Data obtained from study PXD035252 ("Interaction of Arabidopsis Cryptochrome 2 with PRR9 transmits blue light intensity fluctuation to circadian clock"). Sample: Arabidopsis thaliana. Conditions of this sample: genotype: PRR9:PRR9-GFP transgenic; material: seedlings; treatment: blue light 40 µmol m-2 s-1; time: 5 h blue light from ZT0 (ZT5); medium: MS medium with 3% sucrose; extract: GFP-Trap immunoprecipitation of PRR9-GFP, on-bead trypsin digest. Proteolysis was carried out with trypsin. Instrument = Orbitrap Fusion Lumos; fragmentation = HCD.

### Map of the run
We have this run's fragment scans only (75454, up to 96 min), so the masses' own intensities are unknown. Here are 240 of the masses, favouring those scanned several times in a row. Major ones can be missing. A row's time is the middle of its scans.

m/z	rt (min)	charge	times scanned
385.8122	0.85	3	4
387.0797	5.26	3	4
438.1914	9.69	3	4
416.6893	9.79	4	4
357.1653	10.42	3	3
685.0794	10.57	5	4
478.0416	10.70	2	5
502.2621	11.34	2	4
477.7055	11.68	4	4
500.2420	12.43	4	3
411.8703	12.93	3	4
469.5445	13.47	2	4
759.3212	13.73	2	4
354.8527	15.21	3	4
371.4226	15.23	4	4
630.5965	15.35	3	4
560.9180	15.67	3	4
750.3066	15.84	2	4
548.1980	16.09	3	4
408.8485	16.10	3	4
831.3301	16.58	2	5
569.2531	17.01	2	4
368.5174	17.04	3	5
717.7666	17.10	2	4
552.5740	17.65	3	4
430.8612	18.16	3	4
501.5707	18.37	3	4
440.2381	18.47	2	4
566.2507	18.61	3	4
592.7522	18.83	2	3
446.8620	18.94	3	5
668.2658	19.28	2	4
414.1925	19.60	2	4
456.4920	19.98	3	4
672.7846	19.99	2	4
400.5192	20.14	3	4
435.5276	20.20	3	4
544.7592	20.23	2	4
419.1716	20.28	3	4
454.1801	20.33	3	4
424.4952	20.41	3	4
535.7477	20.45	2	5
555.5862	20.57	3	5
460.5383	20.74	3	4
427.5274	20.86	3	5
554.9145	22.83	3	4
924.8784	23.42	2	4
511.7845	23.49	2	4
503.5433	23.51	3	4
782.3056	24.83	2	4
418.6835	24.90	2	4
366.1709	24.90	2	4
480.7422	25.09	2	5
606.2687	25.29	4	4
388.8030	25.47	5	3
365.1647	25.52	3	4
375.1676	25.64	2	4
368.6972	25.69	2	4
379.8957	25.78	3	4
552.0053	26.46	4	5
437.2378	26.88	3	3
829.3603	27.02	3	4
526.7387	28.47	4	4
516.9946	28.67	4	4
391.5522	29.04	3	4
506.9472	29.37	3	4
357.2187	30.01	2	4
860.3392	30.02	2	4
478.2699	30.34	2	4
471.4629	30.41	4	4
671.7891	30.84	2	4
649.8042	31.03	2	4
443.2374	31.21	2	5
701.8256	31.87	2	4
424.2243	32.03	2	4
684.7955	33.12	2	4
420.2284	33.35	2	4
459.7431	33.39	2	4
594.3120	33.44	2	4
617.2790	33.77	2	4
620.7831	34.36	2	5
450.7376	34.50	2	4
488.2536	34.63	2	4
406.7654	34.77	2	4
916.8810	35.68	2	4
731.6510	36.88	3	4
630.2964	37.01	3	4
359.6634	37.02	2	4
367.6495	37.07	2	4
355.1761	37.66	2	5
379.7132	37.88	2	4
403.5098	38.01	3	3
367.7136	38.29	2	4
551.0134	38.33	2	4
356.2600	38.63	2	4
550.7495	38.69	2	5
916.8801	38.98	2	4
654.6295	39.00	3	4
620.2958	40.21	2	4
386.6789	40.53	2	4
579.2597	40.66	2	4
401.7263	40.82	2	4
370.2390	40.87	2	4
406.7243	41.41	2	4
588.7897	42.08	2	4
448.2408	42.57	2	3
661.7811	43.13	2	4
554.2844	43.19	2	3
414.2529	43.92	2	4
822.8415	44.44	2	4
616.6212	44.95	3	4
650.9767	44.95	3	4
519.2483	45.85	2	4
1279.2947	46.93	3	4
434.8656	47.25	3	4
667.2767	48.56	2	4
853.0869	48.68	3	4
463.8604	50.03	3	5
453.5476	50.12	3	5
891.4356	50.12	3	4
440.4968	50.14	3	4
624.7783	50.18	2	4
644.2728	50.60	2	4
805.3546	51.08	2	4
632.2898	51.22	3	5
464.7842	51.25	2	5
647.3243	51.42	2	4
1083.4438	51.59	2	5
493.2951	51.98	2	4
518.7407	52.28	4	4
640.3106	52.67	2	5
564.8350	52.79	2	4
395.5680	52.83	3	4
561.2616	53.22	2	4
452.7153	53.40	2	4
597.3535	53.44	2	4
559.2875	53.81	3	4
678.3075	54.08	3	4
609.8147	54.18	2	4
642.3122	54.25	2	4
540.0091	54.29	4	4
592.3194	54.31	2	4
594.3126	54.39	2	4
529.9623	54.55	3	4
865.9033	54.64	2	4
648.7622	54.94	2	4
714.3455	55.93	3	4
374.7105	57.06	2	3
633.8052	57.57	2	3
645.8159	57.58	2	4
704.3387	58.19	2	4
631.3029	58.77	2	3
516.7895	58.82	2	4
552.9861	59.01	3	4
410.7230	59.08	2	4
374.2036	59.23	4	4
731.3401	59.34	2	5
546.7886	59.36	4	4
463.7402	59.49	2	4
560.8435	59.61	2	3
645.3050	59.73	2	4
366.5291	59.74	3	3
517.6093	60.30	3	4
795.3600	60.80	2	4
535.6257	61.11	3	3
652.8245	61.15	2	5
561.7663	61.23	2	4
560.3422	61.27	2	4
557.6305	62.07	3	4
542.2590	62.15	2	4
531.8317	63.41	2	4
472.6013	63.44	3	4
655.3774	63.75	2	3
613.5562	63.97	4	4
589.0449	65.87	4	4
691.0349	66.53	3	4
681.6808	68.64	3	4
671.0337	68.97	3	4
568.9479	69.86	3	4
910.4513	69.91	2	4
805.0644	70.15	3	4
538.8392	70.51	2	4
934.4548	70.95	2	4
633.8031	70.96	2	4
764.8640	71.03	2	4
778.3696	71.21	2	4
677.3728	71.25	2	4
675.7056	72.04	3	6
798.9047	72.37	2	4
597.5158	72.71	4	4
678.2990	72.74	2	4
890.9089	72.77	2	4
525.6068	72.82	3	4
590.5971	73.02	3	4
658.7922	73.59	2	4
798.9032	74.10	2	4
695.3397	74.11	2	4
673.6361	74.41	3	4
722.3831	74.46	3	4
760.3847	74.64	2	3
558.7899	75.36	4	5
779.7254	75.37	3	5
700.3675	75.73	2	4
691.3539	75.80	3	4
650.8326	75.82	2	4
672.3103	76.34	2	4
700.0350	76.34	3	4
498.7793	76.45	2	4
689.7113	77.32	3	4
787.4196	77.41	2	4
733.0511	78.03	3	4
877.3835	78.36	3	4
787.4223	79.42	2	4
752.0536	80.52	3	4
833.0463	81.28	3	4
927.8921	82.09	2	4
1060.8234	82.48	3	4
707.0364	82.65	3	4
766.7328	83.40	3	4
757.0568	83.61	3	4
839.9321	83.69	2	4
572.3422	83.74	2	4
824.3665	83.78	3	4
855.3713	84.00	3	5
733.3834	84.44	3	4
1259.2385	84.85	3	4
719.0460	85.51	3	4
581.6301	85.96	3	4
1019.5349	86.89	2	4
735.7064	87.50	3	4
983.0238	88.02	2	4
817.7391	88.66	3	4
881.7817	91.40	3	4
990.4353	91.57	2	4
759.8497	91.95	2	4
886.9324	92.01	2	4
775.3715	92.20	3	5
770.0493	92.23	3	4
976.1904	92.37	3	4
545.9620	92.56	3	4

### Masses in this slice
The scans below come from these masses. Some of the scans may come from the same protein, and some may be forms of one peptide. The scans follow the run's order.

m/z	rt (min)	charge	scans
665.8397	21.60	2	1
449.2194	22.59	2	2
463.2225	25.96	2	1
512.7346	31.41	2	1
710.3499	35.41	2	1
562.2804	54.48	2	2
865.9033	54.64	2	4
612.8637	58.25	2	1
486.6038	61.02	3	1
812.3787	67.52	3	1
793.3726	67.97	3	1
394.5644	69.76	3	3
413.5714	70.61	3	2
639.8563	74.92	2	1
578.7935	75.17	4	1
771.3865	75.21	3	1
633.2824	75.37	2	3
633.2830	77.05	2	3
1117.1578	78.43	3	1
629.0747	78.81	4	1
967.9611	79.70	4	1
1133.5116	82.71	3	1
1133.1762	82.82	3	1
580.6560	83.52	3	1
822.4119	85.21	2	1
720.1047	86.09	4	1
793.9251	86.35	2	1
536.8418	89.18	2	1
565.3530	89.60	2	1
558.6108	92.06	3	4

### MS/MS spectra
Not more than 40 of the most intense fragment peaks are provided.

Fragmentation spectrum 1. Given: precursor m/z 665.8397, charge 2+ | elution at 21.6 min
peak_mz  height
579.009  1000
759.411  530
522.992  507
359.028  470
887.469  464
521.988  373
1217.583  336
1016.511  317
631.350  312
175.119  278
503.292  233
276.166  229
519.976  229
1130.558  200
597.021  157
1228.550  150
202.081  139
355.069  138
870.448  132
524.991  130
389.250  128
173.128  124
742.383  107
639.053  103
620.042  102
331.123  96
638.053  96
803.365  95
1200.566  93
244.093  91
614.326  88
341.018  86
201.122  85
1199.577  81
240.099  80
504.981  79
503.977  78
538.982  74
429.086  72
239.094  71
Candidate peptides:
#1 ISNEQQQNLTR, 0.99
From: hypothetical protein (AN1_LOCUS8576, A0A5S9X0A3)
Peak assignments: 175.12 y1; 276.17 y2; 389.25 y3; 503.29 y4; 631.35 y5; 759.41 y6; 887.47 y7; 1016.51 y8; 1130.56 y9; 1217.58 y10; 201.12 b2; 614.33 y5-NH3; 742.38 y6-NH3; 870.45 y7-NH3; 1199.58 y10-H2O; 1200.57 y10-NH3; 173.13 a2; 202.08 int SN; 244.09 int NE; 331.12 int SNE

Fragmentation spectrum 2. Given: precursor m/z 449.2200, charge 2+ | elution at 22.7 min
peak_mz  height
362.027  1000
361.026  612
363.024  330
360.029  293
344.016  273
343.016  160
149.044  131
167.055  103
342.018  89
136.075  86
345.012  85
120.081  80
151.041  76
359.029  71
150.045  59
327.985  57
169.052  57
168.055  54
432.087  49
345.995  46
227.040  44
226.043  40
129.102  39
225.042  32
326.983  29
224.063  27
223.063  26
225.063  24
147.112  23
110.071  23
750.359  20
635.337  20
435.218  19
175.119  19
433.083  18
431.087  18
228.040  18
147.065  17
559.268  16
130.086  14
Candidate peptides:
#1 FDSINSSK, 0.90
From: Calcium-binding EF hand family protein (ATEH1, Q9LM78)
Peak assignments: 147.11 y1; 435.22 y4; 635.34 y6; 750.36 y7; 129.10 y1-H2O; 130.09 y1-NH3; 120.08 Imm-F

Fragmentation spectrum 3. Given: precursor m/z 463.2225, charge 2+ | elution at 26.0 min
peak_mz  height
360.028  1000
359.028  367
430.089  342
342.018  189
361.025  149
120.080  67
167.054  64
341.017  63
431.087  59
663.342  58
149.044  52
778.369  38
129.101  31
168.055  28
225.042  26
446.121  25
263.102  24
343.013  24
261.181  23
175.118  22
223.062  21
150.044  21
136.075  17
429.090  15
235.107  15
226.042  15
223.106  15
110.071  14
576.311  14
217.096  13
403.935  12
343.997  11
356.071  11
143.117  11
Candidate peptides:
#1 FDSINSSR, 0.90
From: Calcium-binding EF hand family protein (ATEH1, Q9LM78)
Peak assignments: 175.12 y1; 576.31 y5; 663.34 y6; 778.37 y7; 263.10 b2; 235.11 a2; 120.08 Imm-F

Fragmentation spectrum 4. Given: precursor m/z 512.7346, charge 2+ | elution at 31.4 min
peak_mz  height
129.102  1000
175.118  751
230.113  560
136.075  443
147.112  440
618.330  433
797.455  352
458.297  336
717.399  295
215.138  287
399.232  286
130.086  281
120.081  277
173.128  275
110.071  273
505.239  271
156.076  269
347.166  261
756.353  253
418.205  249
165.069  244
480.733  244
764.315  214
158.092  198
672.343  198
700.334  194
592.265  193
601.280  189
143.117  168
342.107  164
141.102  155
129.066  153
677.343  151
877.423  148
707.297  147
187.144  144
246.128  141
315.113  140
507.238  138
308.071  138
Candidate peptides:
#1 M[Oxidation]C[Carbamidomethyl]VC[Carbamidomethyl]PTLK, 0.99
From: 2S seed storage protein 5 (SESA5, Q9FH31)
Peak assignments: 147.11 y1; 458.30 y4; 618.33 y5; 717.40 y6; 877.42 y7; 308.07 b2; 129.10 y1-H2O; 130.09 y1-NH3; 480.73 prec-CH4SO++

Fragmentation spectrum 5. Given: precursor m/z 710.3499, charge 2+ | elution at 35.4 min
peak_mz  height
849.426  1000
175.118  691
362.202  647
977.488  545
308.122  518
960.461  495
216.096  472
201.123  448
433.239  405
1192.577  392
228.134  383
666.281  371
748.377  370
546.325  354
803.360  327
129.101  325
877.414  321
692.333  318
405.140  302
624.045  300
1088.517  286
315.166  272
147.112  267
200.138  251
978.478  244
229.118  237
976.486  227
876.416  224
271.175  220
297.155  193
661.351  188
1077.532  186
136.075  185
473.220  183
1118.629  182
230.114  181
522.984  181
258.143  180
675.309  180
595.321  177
Candidate peptides:
#1 GGISQQTSDLASQK, 0.90
From: Protein PAT1 homolog 2 (PAT1H2, Q94C98)
Peak assignments: 147.11 y1; 362.20 y3; 433.24 y4; 546.33 y5; 661.35 y6; 748.38 y7; 849.43 y8; 977.49 y9; 1192.58 y11; 228.13 b3; 315.17 b4; 129.10 y1-H2O; 258.14 y2-NH3; 960.46 y9-NH3; 1088.52 y10-NH3; 297.16 b4-H2O; 200.14 a3; 201.12 int IS; 216.10 int SQ; 229.12 int DL; 230.11 int QT

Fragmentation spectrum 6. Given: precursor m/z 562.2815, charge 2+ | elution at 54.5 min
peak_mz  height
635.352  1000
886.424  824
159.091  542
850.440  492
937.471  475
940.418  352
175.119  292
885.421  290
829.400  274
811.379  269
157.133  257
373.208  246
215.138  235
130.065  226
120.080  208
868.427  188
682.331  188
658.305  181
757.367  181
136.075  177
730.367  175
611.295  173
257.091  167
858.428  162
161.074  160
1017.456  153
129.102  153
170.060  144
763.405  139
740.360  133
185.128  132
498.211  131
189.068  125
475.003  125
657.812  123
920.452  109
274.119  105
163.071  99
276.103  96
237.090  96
Candidate peptides:
#1 WSSQPYLSR, 0.99
From: hypothetical protein (AN1_LOCUS8576, A0A5S9X0A3)
Peak assignments: 175.12 y1; 635.35 y5; 763.41 y6; 850.44 y7; 937.47 y8; 274.12 b2; 373.21 y6-H2O++; 920.45 y8-NH3; 136.08 Imm-Y; 159.09 Imm-W

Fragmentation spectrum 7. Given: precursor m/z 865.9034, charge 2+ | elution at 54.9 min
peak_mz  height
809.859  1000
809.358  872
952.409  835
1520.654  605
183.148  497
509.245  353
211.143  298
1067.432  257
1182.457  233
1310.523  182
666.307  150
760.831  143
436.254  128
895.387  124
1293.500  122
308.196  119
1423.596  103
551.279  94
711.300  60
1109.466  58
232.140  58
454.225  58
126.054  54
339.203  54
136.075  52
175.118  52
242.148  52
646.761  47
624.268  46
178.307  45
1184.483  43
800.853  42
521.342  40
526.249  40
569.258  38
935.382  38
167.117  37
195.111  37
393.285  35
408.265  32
Candidate peptides:
#1 LPPLQDDGPSSDNYGR, 0.99
From: DEAD-box ATP-dependent RNA helicase 3, chloroplastic (RH3, Q8L7S8)
Peak assignments: 175.12 y1; 232.14 y2; 509.25 y4; 624.27 y5; 711.30 y6; 895.39 y8; 952.41 y9; 1067.43 y10; 1182.46 y11; 1310.52 y12; 1423.60 y13; 1520.65 y14; 760.83 y14++; 809.36 y15++; 211.14 b2; 308.20 b3; 935.38 y9-NH3; 1293.50 y12-NH3; 646.76 y12-H2O++; 800.85 y15-NH3++; 183.15 a2; 167.12 int PP-CO; 195.11 int PP; 242.15 int LQ; 339.20 int PLQ; 436.25 int PPLQ; 454.23 int PLQD; 551.28 int PPLQD; 569.26 int PLQDD; 666.31 int PPLQDD; 136.08 Imm-Y; 809.86 y15++ isotope

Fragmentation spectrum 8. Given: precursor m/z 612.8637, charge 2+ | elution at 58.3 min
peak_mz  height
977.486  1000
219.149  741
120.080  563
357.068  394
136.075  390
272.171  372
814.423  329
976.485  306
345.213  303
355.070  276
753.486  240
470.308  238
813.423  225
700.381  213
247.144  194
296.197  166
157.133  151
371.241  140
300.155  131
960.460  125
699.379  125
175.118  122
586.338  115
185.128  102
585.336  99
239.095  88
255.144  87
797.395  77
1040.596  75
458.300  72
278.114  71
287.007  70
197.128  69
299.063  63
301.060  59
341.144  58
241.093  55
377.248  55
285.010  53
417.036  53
Candidate peptides:
#1 LADATPVVIPTK, 0.90
From: Bifunctional aspartate aminotransferase and glutamate/aspartate-prephenate aminotransferase (PAT, Q9SIE1)
Peak assignments: 345.21 y3; 458.30 y4; 753.49 y7; 377.25 y7++; 1040.60 y10; 185.13 b2; 300.16 b3; 157.13 a2
Likely interfering peptide: FVYNNDVVPR (2+), giving 175.12 y1; 247.14 b2; 272.17 y2; 371.24 y3; 470.31 y4; 585.34 y5; 699.38 y6; 813.42 y7; 976.49 y8

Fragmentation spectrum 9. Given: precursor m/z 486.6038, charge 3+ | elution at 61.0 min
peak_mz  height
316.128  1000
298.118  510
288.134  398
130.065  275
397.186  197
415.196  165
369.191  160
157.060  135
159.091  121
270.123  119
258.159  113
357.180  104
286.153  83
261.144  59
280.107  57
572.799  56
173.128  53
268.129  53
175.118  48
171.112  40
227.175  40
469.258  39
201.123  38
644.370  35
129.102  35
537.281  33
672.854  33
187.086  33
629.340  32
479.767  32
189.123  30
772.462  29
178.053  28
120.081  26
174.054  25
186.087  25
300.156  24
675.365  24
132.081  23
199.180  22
Candidate peptides:
#1 LSLADGEKENLIR, 0.90
From: Uncharacterized protein At4g15545 (At4g15545, Q93W28)
Peak assignments: 175.12 y1; 644.37 y5; 772.46 y6; 479.77 y8++; 537.28 y9++; 572.80 y10++; 629.34 y11++; 672.85 y12++; 201.12 b2; 173.13 a2

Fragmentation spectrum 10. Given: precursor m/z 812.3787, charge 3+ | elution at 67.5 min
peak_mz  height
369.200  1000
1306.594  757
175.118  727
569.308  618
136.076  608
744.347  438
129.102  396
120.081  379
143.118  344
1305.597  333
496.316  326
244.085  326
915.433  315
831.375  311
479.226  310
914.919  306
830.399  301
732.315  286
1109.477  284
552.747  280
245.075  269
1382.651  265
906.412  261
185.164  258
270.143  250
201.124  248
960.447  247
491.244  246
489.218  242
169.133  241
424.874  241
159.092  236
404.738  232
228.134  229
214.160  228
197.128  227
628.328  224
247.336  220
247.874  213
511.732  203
Candidate peptides:
#1 LSSYGVPNGPSAPVDYSPYDH[Carbamidomethyl]R, 0.40
From: Calcium-dependent lipid-binding (CaLB domain) family protein (At1g07310, Q9LNV0), if the peptide is right
Peak assignments: 175.12 y1; 369.20 y2; 744.35 y5; 831.38 y6; 1109.48 y8; 1305.60 y10; 914.92 y16++; 201.12 b2; 489.22 y7-NH3++; 906.41 y16-NH3++; 270.14 b3-H2O; 136.08 Imm-Y

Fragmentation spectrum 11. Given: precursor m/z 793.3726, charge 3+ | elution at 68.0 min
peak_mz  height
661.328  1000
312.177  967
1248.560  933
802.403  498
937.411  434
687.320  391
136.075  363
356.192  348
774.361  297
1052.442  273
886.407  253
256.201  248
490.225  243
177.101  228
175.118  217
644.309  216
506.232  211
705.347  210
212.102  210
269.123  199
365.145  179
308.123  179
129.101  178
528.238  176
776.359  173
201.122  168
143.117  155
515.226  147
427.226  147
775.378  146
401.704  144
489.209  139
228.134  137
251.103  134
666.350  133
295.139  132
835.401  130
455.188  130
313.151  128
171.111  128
Candidate peptides:
#1 LSSYGVPNGPSAPVDYSPYDHR, 0.90
From: Calcium-dependent lipid-binding (CaLB domain) family protein (At1g07310, Q9LNV0)
Peak assignments: 175.12 y1; 312.18 y2; 687.32 y5; 937.41 y7; 1052.44 y8; 1248.56 y10; 886.41 y16++; 201.12 b2; 490.23 b5-H2O; 212.10 int PN; 251.10 int SY; 269.12 int PNG; 308.12 int SYG; 313.15 int GPSA; 136.08 Imm-Y

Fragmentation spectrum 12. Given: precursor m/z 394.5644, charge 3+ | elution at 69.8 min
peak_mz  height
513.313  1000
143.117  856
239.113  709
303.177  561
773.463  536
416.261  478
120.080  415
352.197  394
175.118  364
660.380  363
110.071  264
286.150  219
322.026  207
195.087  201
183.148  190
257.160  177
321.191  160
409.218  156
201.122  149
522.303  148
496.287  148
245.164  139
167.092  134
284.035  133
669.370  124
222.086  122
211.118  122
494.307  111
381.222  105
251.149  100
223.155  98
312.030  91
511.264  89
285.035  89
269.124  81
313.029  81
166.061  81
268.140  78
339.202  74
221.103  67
Candidate peptides:
#1 GITHLFPIQR, 0.99
From: DEAD-box ATP-dependent RNA helicase 3, chloroplastic (RH3, Q8L7S8)
Peak assignments: 175.12 y1; 303.18 y2; 416.26 y3; 513.31 y4; 257.16 y4++; 660.38 y5; 773.46 y6; 409.22 b4; 522.30 b5; 669.37 b6; 286.15 y2-NH3; 496.29 y4-NH3; 143.12 a2; 381.22 a4; 494.31 a5; 211.12 int TH-CO; 221.10 int TH-H2O; 223.16 int HL-CO; 239.11 int TH; 251.15 int HL; 339.20 int PIQ; 352.20 int ITH; 110.07 Imm-H; 120.08 Imm-F

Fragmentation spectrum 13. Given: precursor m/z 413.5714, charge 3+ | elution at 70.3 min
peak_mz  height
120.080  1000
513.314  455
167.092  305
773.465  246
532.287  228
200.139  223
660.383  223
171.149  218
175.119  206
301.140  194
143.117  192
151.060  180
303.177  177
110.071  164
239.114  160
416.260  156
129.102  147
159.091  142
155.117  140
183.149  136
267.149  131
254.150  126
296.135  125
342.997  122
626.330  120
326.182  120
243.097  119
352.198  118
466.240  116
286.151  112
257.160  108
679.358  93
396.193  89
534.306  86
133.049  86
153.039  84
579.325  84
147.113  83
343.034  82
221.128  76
Candidate peptides:
#1 [Carbamidomethyl]-GITHLFPIQR, 0.40
#2 GITH[Carbamidomethyl]LFPIQR, 0.30
From: DEAD-box ATP-dependent RNA helicase 3, chloroplastic (RH3, Q8L7S8), if the peptide is right
Peak assignments for the first candidate: 175.12 y1; 303.18 y2; 416.26 y3; 513.31 y4; 257.16 y4++; 660.38 y5; 773.47 y6; 466.24 b4; 579.33 b5; 286.15 y2-NH3; 200.14 a2; 239.11 int TH; 352.20 int ITH; 110.07 Imm-H; 120.08 Imm-F

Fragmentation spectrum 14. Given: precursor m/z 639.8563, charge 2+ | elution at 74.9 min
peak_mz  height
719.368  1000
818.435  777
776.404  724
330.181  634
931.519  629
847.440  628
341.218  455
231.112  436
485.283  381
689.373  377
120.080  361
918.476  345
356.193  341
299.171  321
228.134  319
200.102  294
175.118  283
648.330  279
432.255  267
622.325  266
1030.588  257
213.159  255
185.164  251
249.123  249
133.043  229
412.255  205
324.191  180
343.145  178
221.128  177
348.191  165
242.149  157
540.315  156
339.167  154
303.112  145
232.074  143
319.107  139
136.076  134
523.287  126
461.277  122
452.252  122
Candidate peptides:
#1 FTVLVATDVASR, 0.99
From: DEAD-box ATP-dependent RNA helicase 3, chloroplastic (RH3, Q8L7S8)
Peak assignments: 175.12 y1; 432.26 y4; 648.33 y6; 719.37 y7; 818.44 y8; 931.52 y9; 1030.59 y10; 249.12 b2; 348.19 b3; 461.28 b4; 231.11 b2-H2O; 330.18 b3-H2O; 221.13 a2; 185.16 int VL-CO; 213.16 int VL; 120.08 Imm-F

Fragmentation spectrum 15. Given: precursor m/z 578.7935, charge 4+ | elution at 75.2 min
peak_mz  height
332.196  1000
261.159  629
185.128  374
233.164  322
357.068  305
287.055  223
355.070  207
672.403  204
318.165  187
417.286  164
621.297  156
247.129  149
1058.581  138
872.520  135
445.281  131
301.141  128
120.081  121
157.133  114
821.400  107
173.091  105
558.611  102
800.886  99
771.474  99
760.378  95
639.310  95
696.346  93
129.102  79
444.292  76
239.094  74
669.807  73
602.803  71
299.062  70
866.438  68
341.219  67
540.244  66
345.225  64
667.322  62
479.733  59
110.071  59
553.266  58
Candidate peptides:
#1 SVHESVLNIEVFHSNSSDLAK, 0.90
From: Calcium-dependent lipid-binding (CaLB domain) family protein (At1g07310, Q9LNV0)
Peak assignments: 821.40 y8; 479.73 y9++; 553.27 y10++; 602.80 y11++; 667.32 y12++; 540.24 b5; 639.31 b6; 866.44 b8; 129.10 y1-H2O; 621.30 b6-H2O; 110.07 Imm-H; 120.08 Imm-F
Likely interfering peptide: VGETVDLVGLR (2+), giving 345.23 y3; 444.29 y4; 672.40 y6; 771.47 y7; 872.52 y8; 1058.58 y10

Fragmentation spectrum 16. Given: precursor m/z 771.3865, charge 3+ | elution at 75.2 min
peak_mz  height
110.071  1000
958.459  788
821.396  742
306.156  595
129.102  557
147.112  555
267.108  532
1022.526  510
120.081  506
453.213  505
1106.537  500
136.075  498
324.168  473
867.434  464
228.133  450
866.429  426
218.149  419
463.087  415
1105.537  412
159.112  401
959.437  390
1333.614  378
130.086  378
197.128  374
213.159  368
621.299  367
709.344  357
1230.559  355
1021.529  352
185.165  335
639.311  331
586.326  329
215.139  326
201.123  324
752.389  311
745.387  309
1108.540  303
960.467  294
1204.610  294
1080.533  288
The same neutral mass as scan 15, at another charge and at about the same time. Shared peaks include that scan's b6, b8 and y8.
Candidate peptides:
#1 SVHESVLNIEVFHSNSSDLAK, 0.99
From: Calcium-dependent lipid-binding (CaLB domain) family protein (At1g07310, Q9LNV0)
Peak assignments: 147.11 y1; 218.15 y2; 821.40 y8; 958.46 y9; 1105.54 y10; 1204.61 y11; 1333.61 y12; 324.17 b3; 453.21 b4; 639.31 b6; 752.39 b7; 866.43 b8; 129.10 y1-H2O; 130.09 y1-NH3; 201.12 y2-NH3; 306.16 b3-H2O; 621.30 b6-H2O; 159.11 a2; 185.17 int VL-CO; 213.16 int VL; 228.13 int LN; 267.11 int HE; 110.07 Imm-H; 120.08 Imm-F; 867.43 b8 isotope; 1106.54 y10 isotope

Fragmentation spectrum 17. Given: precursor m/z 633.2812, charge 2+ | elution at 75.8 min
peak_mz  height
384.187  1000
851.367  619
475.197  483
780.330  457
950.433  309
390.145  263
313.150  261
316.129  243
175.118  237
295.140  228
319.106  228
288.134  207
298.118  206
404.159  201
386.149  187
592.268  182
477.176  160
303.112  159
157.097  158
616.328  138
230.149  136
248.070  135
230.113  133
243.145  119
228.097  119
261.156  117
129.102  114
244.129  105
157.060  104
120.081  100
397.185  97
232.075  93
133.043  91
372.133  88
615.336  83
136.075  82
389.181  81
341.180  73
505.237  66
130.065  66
Candidate peptides:
#1 WEVMDC[Carbamidomethyl]LGQK, 0.55
From: F-box/kelch-repeat protein At1g67480 (At1g67480, Q9CAG8), if the peptide is right
Peak assignments: 851.37 y7; 950.43 y8; 316.13 b2; 129.10 y1-H2O; 298.12 b2-H2O; 397.19 b3-H2O; 288.13 a2; 133.04 Imm-C(cam)

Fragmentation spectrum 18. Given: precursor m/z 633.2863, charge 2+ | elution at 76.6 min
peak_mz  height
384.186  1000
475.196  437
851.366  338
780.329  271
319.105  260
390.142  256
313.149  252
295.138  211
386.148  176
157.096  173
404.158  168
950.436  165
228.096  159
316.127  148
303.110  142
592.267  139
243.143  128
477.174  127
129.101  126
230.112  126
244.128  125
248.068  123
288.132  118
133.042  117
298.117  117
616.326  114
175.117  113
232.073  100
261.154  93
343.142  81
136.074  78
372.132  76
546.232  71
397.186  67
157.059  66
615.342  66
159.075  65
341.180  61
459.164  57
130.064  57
Candidate peptides:
#1 WEVMDC[Carbamidomethyl]LGQK, 0.90
From: F-box/kelch-repeat protein At1g67480 (At1g67480, Q9CAG8)
Peak assignments: 851.37 y7; 950.44 y8; 316.13 b2; 546.23 b4; 129.10 y1-H2O; 298.12 b2-H2O; 397.19 b3-H2O; 288.13 a2; 133.04 Imm-C(cam)

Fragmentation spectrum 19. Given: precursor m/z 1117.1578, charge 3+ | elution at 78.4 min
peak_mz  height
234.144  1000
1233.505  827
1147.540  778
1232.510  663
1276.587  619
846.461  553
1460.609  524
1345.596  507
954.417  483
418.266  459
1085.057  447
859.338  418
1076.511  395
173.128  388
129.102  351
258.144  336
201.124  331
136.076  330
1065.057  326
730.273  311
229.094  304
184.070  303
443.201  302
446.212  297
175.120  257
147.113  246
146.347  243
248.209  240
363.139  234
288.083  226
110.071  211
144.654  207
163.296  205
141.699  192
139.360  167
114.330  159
Candidate peptides:
#1 SLGLSDHDEYDLDGDNNNVEADDGEELAISK, 0.90
From: DEAD-box ATP-dependent RNA helicase 3, chloroplastic (RH3, Q8L7S8)
Peak assignments: 147.11 y1; 234.14 y2; 418.27 y4; 846.46 y8; 1076.51 y10; 1147.54 y11; 1276.59 y12; 201.12 b2; 258.14 b3; 954.42 b9; 1232.51 b11; 1345.60 b12; 1460.61 b13; 129.10 y1-H2O; 173.13 a2; 229.09 int NN; 288.08 int DGD; 110.07 Imm-H; 136.08 Imm-Y; 1233.51 b11 isotope

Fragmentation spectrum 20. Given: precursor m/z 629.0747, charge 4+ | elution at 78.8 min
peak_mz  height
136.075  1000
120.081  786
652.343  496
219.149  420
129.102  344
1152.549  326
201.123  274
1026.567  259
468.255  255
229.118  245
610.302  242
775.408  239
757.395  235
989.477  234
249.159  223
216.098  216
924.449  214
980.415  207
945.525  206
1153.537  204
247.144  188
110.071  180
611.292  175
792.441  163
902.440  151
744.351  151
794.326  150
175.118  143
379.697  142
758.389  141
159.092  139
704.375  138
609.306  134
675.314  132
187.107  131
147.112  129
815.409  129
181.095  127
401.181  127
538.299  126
Candidate peptides:
#1 QSLAHLAALQSQLYSSYPSPSHK, 0.90
From: Protein PAT1 homolog 2 (PAT1H2, Q94C98)
Peak assignments: 147.11 y1; 468.26 y4; 652.34 y6; 815.41 y7; 902.44 y8; 989.48 y9; 1152.55 y10; 216.10 b2; 792.44 b8; 129.10 y1-H2O; 704.38 b7-NH3; 775.41 b8-NH3; 110.07 Imm-H; 136.08 Imm-Y

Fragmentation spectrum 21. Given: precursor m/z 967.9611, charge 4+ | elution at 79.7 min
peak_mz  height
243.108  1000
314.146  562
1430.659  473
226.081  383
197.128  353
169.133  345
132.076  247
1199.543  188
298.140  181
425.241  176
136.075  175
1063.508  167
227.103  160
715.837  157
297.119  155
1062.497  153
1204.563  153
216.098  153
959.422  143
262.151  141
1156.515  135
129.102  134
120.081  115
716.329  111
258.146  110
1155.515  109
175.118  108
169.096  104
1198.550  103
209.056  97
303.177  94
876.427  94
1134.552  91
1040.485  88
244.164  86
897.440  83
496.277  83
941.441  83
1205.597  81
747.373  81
Candidate peptides:
#1 NQAPVLDAPFANHLGNGYSASSNLPEAAADEEKVDEK, 0.60
From: Calcium-binding EF hand family protein (ATEH1, Q9LM78), if the peptide is right
Peak assignments: 876.43 y7; 1062.50 y9; 1204.56 y11; 1430.66 y13; 715.84 y13++; 243.11 b2; 314.15 b3; 1198.55 b35+++; 129.10 y1-H2O; 258.15 y2-H2O; 226.08 b2-NH3; 297.12 b3-NH3; 169.10 int AP; 169.13 int PV-CO; 197.13 int PV; 227.10 int PE; 298.14 int PEA; 425.24 int PVLD; 496.28 int PVLDA; 120.08 Imm-F; 136.08 Imm-Y; 1063.51 y9 isotope

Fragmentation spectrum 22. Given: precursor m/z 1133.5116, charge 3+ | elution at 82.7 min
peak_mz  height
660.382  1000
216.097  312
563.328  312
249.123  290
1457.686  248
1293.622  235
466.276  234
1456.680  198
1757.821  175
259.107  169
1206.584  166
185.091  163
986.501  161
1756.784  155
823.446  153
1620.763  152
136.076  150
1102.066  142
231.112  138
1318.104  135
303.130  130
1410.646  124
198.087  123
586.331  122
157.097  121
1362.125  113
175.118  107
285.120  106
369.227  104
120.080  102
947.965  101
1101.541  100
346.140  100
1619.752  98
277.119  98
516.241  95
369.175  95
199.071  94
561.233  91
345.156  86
Candidate peptides:
#1 EFSQSPSPSPYAFTDHYYSGYYYPPPPPR picked at isotope +1, 0.99
From: Calcium-dependent lipid-binding (CaLB domain) family protein (At1g07310, Q9LNV0)
Peak assignments: 175.12 y1; 369.23 y3; 466.28 y4; 563.33 y5; 660.38 y6; 823.45 y7; 986.50 y8; 1206.58 y10; 1293.62 y11; 1456.68 y12; 1619.75 y13; 1756.78 y14; 1318.10 y22++; 277.12 b2; 259.11 b2-H2O; 346.14 b3-H2O; 561.23 b5-H2O; 249.12 a2; 157.10 int SP-CO; 185.09 int SP; 198.09 int SQ-H2O; 216.10 int SQ; 285.12 int SQS-H2O; 303.13 int SQS; 369.18 int SPSP; 516.24 int PSPYA; 120.08 Imm-F; 136.08 Imm-Y; 1457.69 y12 isotope; 1620.76 y13 isotope

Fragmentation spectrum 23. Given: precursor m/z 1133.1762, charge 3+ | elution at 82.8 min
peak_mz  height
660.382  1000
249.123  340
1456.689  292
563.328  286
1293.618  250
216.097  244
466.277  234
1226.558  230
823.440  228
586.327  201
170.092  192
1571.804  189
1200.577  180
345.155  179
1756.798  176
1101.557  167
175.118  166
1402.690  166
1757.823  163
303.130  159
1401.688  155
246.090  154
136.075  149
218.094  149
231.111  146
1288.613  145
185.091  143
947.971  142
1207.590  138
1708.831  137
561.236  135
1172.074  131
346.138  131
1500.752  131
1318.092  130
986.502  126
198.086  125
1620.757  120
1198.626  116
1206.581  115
Candidate peptides:
#1 EFSQSPSPSPYAFTDHYYSGYYYPPPPPR, 0.90
From: Calcium-dependent lipid-binding (CaLB domain) family protein (At1g07310, Q9LNV0)
Peak assignments: 175.12 y1; 466.28 y4; 563.33 y5; 660.38 y6; 823.44 y7; 986.50 y8; 1206.58 y10; 1293.62 y11; 1456.69 y12; 1756.80 y14; 1318.09 y22++; 346.14 b3-H2O; 561.24 b5-H2O; 249.12 a2; 185.09 int SP; 198.09 int SQ-H2O; 216.10 int SQ; 303.13 int SQS; 136.08 Imm-Y; 1207.59 y10 isotope

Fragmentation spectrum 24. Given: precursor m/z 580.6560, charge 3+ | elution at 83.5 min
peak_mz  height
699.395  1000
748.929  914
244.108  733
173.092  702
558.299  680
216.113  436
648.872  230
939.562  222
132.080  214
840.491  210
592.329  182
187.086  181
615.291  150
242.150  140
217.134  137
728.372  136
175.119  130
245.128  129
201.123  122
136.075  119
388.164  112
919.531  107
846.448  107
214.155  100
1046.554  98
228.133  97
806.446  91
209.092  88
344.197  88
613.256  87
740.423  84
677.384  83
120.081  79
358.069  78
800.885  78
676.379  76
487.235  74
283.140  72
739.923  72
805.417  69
Candidate peptides:
#1 GWVTLQLIRDPTNAR, 0.90
From: DEAD-box ATP-dependent RNA helicase 3, chloroplastic (RH3, Q8L7S8)
Peak assignments: 175.12 y1; 558.30 y5; 592.33 y10++; 648.87 y11++; 699.40 y12++; 748.93 y13++; 244.11 b2; 739.92 y13-H2O++; 740.42 y13-NH3++; 216.11 a2; 201.12 int VT; 214.16 int LQ-CO; 242.15 int LQ

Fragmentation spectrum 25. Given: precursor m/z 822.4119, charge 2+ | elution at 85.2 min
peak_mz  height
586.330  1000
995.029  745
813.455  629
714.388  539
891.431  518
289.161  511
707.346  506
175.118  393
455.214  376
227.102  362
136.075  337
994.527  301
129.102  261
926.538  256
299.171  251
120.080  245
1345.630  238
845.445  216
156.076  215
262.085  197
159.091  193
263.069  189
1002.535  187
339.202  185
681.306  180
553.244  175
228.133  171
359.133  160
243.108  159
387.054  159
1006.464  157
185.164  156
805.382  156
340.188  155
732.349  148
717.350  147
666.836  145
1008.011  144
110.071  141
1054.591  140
Candidate peptides:
#1 LGQPELDPIQFYSH, 0.90
From: ABC transporter I family member 6, chloroplastic (ABCI6, Q9CAF5)
Peak assignments: 156.08 y1; 243.11 y2; 553.24 y4; 681.31 y5; 891.43 y7; 1006.46 y8; 1345.63 y11; 299.17 b3; 339.20 int PIQ; 340.19 int PEL; 455.21 int PELD; 110.07 Imm-H; 120.08 Imm-F; 136.08 Imm-Y

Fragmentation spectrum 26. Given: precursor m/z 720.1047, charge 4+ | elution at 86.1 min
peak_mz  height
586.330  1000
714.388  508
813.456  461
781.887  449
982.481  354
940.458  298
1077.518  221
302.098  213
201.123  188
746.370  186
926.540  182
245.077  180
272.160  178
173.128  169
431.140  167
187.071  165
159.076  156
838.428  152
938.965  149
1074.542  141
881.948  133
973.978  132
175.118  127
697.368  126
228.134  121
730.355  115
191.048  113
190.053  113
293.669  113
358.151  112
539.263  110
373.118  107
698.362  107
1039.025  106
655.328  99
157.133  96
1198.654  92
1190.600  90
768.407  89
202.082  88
Candidate peptides:
#1 DADEVSLALSNSIATEALHGDISQHQR, 0.99
From: DEAD-box ATP-dependent RNA helicase 3, chloroplastic (RH3, Q8L7S8)
Peak assignments: 175.12 y1; 655.33 y5; 768.41 y6; 940.46 y8; 1077.52 y9; 539.26 y9++; 1190.60 y10; 746.37 y13++; 781.89 y14++; 838.43 y15++; 881.95 y16++; 938.97 y17++; 982.48 y18++; 1039.03 y19++; 1074.54 y20++; 187.07 b2; 302.10 b3; 431.14 b4; 159.08 a2; 173.13 int SL-CO; 201.12 int SL; 202.08 int SN; 245.08 int DE; 272.16 int SLA

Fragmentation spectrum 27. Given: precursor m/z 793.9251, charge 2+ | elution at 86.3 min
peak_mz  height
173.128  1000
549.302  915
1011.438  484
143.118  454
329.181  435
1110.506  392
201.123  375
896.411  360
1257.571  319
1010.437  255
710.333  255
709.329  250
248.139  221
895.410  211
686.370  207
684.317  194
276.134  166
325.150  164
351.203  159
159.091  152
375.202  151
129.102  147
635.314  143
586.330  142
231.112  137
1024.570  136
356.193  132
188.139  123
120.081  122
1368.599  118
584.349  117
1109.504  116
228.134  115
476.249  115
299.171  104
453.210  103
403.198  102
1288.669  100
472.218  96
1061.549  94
Candidate peptides:
#1 [Carbamidomethyl]-IQGAVFDLPEEIAK, 0.40
From: DEAD-box ATP-dependent RNA helicase 3, chloroplastic (RH3, Q8L7S8), if the peptide is right
Peak assignments: 686.37 y6; 1061.55 y9; 1288.67 y12; 299.17 b2; 356.19 b3; 129.10 y1-H2O; 201.12 y2-NH3; 143.12 a1; 120.08 Imm-F

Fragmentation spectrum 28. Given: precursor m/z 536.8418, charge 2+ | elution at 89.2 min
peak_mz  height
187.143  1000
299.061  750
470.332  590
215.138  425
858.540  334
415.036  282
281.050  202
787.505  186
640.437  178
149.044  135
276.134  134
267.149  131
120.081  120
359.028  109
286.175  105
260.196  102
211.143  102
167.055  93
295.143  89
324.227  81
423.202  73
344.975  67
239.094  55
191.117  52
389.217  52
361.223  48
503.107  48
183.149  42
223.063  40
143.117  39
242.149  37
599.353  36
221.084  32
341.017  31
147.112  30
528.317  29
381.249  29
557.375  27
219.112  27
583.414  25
Candidate peptides:
#1 TLAFGIPIIK, 0.99
From: DEAD-box ATP-dependent RNA helicase 3, chloroplastic (RH3, Q8L7S8)
Peak assignments: 147.11 y1; 260.20 y2; 470.33 y4; 583.41 y5; 640.44 y6; 787.51 y7; 858.54 y8; 215.14 b2; 286.18 b3; 187.14 a2; 183.15 int IP-CO; 191.12 int AF-CO; 211.14 int IP; 219.11 int AF; 276.13 int AFG; 324.23 int IPI; 381.25 int GIPI; 389.22 int LAFG; 120.08 Imm-F

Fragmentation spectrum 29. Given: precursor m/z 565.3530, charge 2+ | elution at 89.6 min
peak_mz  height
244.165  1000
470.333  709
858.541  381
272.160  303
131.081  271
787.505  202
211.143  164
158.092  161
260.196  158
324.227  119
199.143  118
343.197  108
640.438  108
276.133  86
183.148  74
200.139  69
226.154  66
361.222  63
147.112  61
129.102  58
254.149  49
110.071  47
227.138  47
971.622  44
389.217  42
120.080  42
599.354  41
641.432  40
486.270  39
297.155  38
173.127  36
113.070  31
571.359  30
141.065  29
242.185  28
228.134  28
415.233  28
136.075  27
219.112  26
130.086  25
Against scan 28, this peptide measures about 57.02 Da heavier. The peaks in common include that scan's y1, y2, y4, y6, y7 and y8. Moved by the same mass: scan 28's b2 to 272.16, b3 to 343.20.
Candidate peptides:
#1 [Carbamidomethyl]-TLAFGIPIIK, 0.85
From: DEAD-box ATP-dependent RNA helicase 3, chloroplastic (RH3, Q8L7S8)
Peak assignments: 147.11 y1; 260.20 y2; 470.33 y4; 640.44 y6; 787.51 y7; 858.54 y8; 971.62 y9; 272.16 b2; 343.20 b3; 129.10 y1-H2O; 130.09 y1-NH3; 242.19 y2-H2O; 254.15 b2-H2O; 131.08 a1; 244.17 a2; 183.15 int IP-CO; 211.14 int IP; 219.11 int AF; 276.13 int AFG; 324.23 int IPI; 389.22 int LAFG; 415.23 int FGIP; 120.08 Imm-F

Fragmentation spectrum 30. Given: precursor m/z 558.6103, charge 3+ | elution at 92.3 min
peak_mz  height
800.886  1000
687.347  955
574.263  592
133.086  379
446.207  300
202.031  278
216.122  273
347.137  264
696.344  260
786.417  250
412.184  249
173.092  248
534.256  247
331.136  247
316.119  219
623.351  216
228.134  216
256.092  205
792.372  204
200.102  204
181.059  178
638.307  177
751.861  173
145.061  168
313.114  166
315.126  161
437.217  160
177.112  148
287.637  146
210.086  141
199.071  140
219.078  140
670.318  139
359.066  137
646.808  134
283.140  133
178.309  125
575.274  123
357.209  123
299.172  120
Candidate peptides: not identified

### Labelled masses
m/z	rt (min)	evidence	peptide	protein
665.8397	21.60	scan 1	ISNEQQQNLTR	hypothetical protein (A0A5S9X0A3)
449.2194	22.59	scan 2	FDSINSSK	ATEH1
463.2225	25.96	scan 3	FDSINSSR	ATEH1
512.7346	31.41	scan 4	M[Oxidation]C[Carbamidomethyl]VC[Carbamidomethyl]PTLK	SESA5
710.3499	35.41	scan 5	GGISQQTSDLASQK	PAT1H2
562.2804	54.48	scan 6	WSSQPYLSR	hypothetical protein (A0A5S9X0A3)
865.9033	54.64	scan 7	LPPLQDDGPSSDNYGR	RH3
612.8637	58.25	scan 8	LADATPVVIPTK	PAT
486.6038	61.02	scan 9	LSLADGEKENLIR	At4g15545
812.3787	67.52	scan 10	LSSYGVPNGPSAPVDYSPYDH[Carbamidomethyl]R (only a guess)	Calcium-dependent lipid-binding (CaLB domain) family protein (Q9LNV0), if the peptide is right
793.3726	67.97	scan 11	LSSYGVPNGPSAPVDYSPYDHR	Calcium-dependent lipid-binding (CaLB domain) family protein (Q9LNV0)
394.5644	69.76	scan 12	GITHLFPIQR	RH3
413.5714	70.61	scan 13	[Carbamidomethyl]-GITHLFPIQR (only a guess)	RH3, if the peptide is right
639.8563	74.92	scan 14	FTVLVATDVASR	RH3
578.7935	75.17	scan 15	SVHESVLNIEVFHSNSSDLAK	Calcium-dependent lipid-binding (CaLB domain) family protein (Q9LNV0)
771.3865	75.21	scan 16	SVHESVLNIEVFHSNSSDLAK	Calcium-dependent lipid-binding (CaLB domain) family protein (Q9LNV0)
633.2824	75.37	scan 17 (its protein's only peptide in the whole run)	WEVMDC[Carbamidomethyl]LGQK (uncertain)	At1g67480, if the peptide is right (rests on one peptide)
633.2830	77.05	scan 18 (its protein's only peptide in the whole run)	WEVMDC[Carbamidomethyl]LGQK	At1g67480 (rests on one peptide)
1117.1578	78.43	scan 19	SLGLSDHDEYDLDGDNNNVEADDGEELAISK	RH3
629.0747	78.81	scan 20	QSLAHLAALQSQLYSSYPSPSHK	PAT1H2
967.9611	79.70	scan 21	NQAPVLDAPFANHLGNGYSASSNLPEAAADEEKVDEK (uncertain)	ATEH1, if the peptide is right
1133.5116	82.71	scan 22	EFSQSPSPSPYAFTDHYYSGYYYPPPPPR picked at isotope +1	Calcium-dependent lipid-binding (CaLB domain) family protein (Q9LNV0)
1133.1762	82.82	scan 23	EFSQSPSPSPYAFTDHYYSGYYYPPPPPR	Calcium-dependent lipid-binding (CaLB domain) family protein (Q9LNV0)
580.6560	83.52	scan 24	GWVTLQLIRDPTNAR	RH3
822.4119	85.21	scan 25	LGQPELDPIQFYSH	ABCI6
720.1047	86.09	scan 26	DADEVSLALSNSIATEALHGDISQHQR	RH3
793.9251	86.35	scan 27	[Carbamidomethyl]-IQGAVFDLPEEIAK (only a guess)	RH3, if the peptide is right
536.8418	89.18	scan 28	TLAFGIPIIK	RH3
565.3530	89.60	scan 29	[Carbamidomethyl]-TLAFGIPIIK	RH3
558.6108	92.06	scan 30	unknown	-

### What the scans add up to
- Scans 1 and 6: 2 peptides of hypothetical protein (AN1_LOCUS8576, A0A5S9X0A3). These scans cover residues 85-93 and 282-292 of its 333 residues.
- Scans 2 and 3: 2 peptides of Calcium-binding EF hand family protein (ATEH1, Q9LM78). These scans cover residues 920-927 and 937-944 of its 1019 residues. Scan 21 may belong here too.
- Scans 5 and 20: 2 peptides of Protein PAT1 homolog 2 (PAT1H2, Q94C98). These scans cover residues 308-330 and 354-367 of its 787 residues.
- Scans 7, 12, 14, 19, 24, 26, 28 and 29: 7 peptides of DEAD-box ATP-dependent RNA helicase 3, chloroplastic (RH3, Q8L7S8). These scans cover residues 76-106, 121-130, 153-162, 363-389, 401-412, 548-562 and 628-643 of its 748 residues. Scans 13 and 27 may belong here too.
- Scans 11, 15, 16, 22 and 23: 3 peptides of Calcium-dependent lipid-binding (CaLB domain) family protein (At1g07310, Q9LNV0). These scans cover residues 68-88, 192-220 and 290-311 of its 352 residues. Scan 10 may belong here too.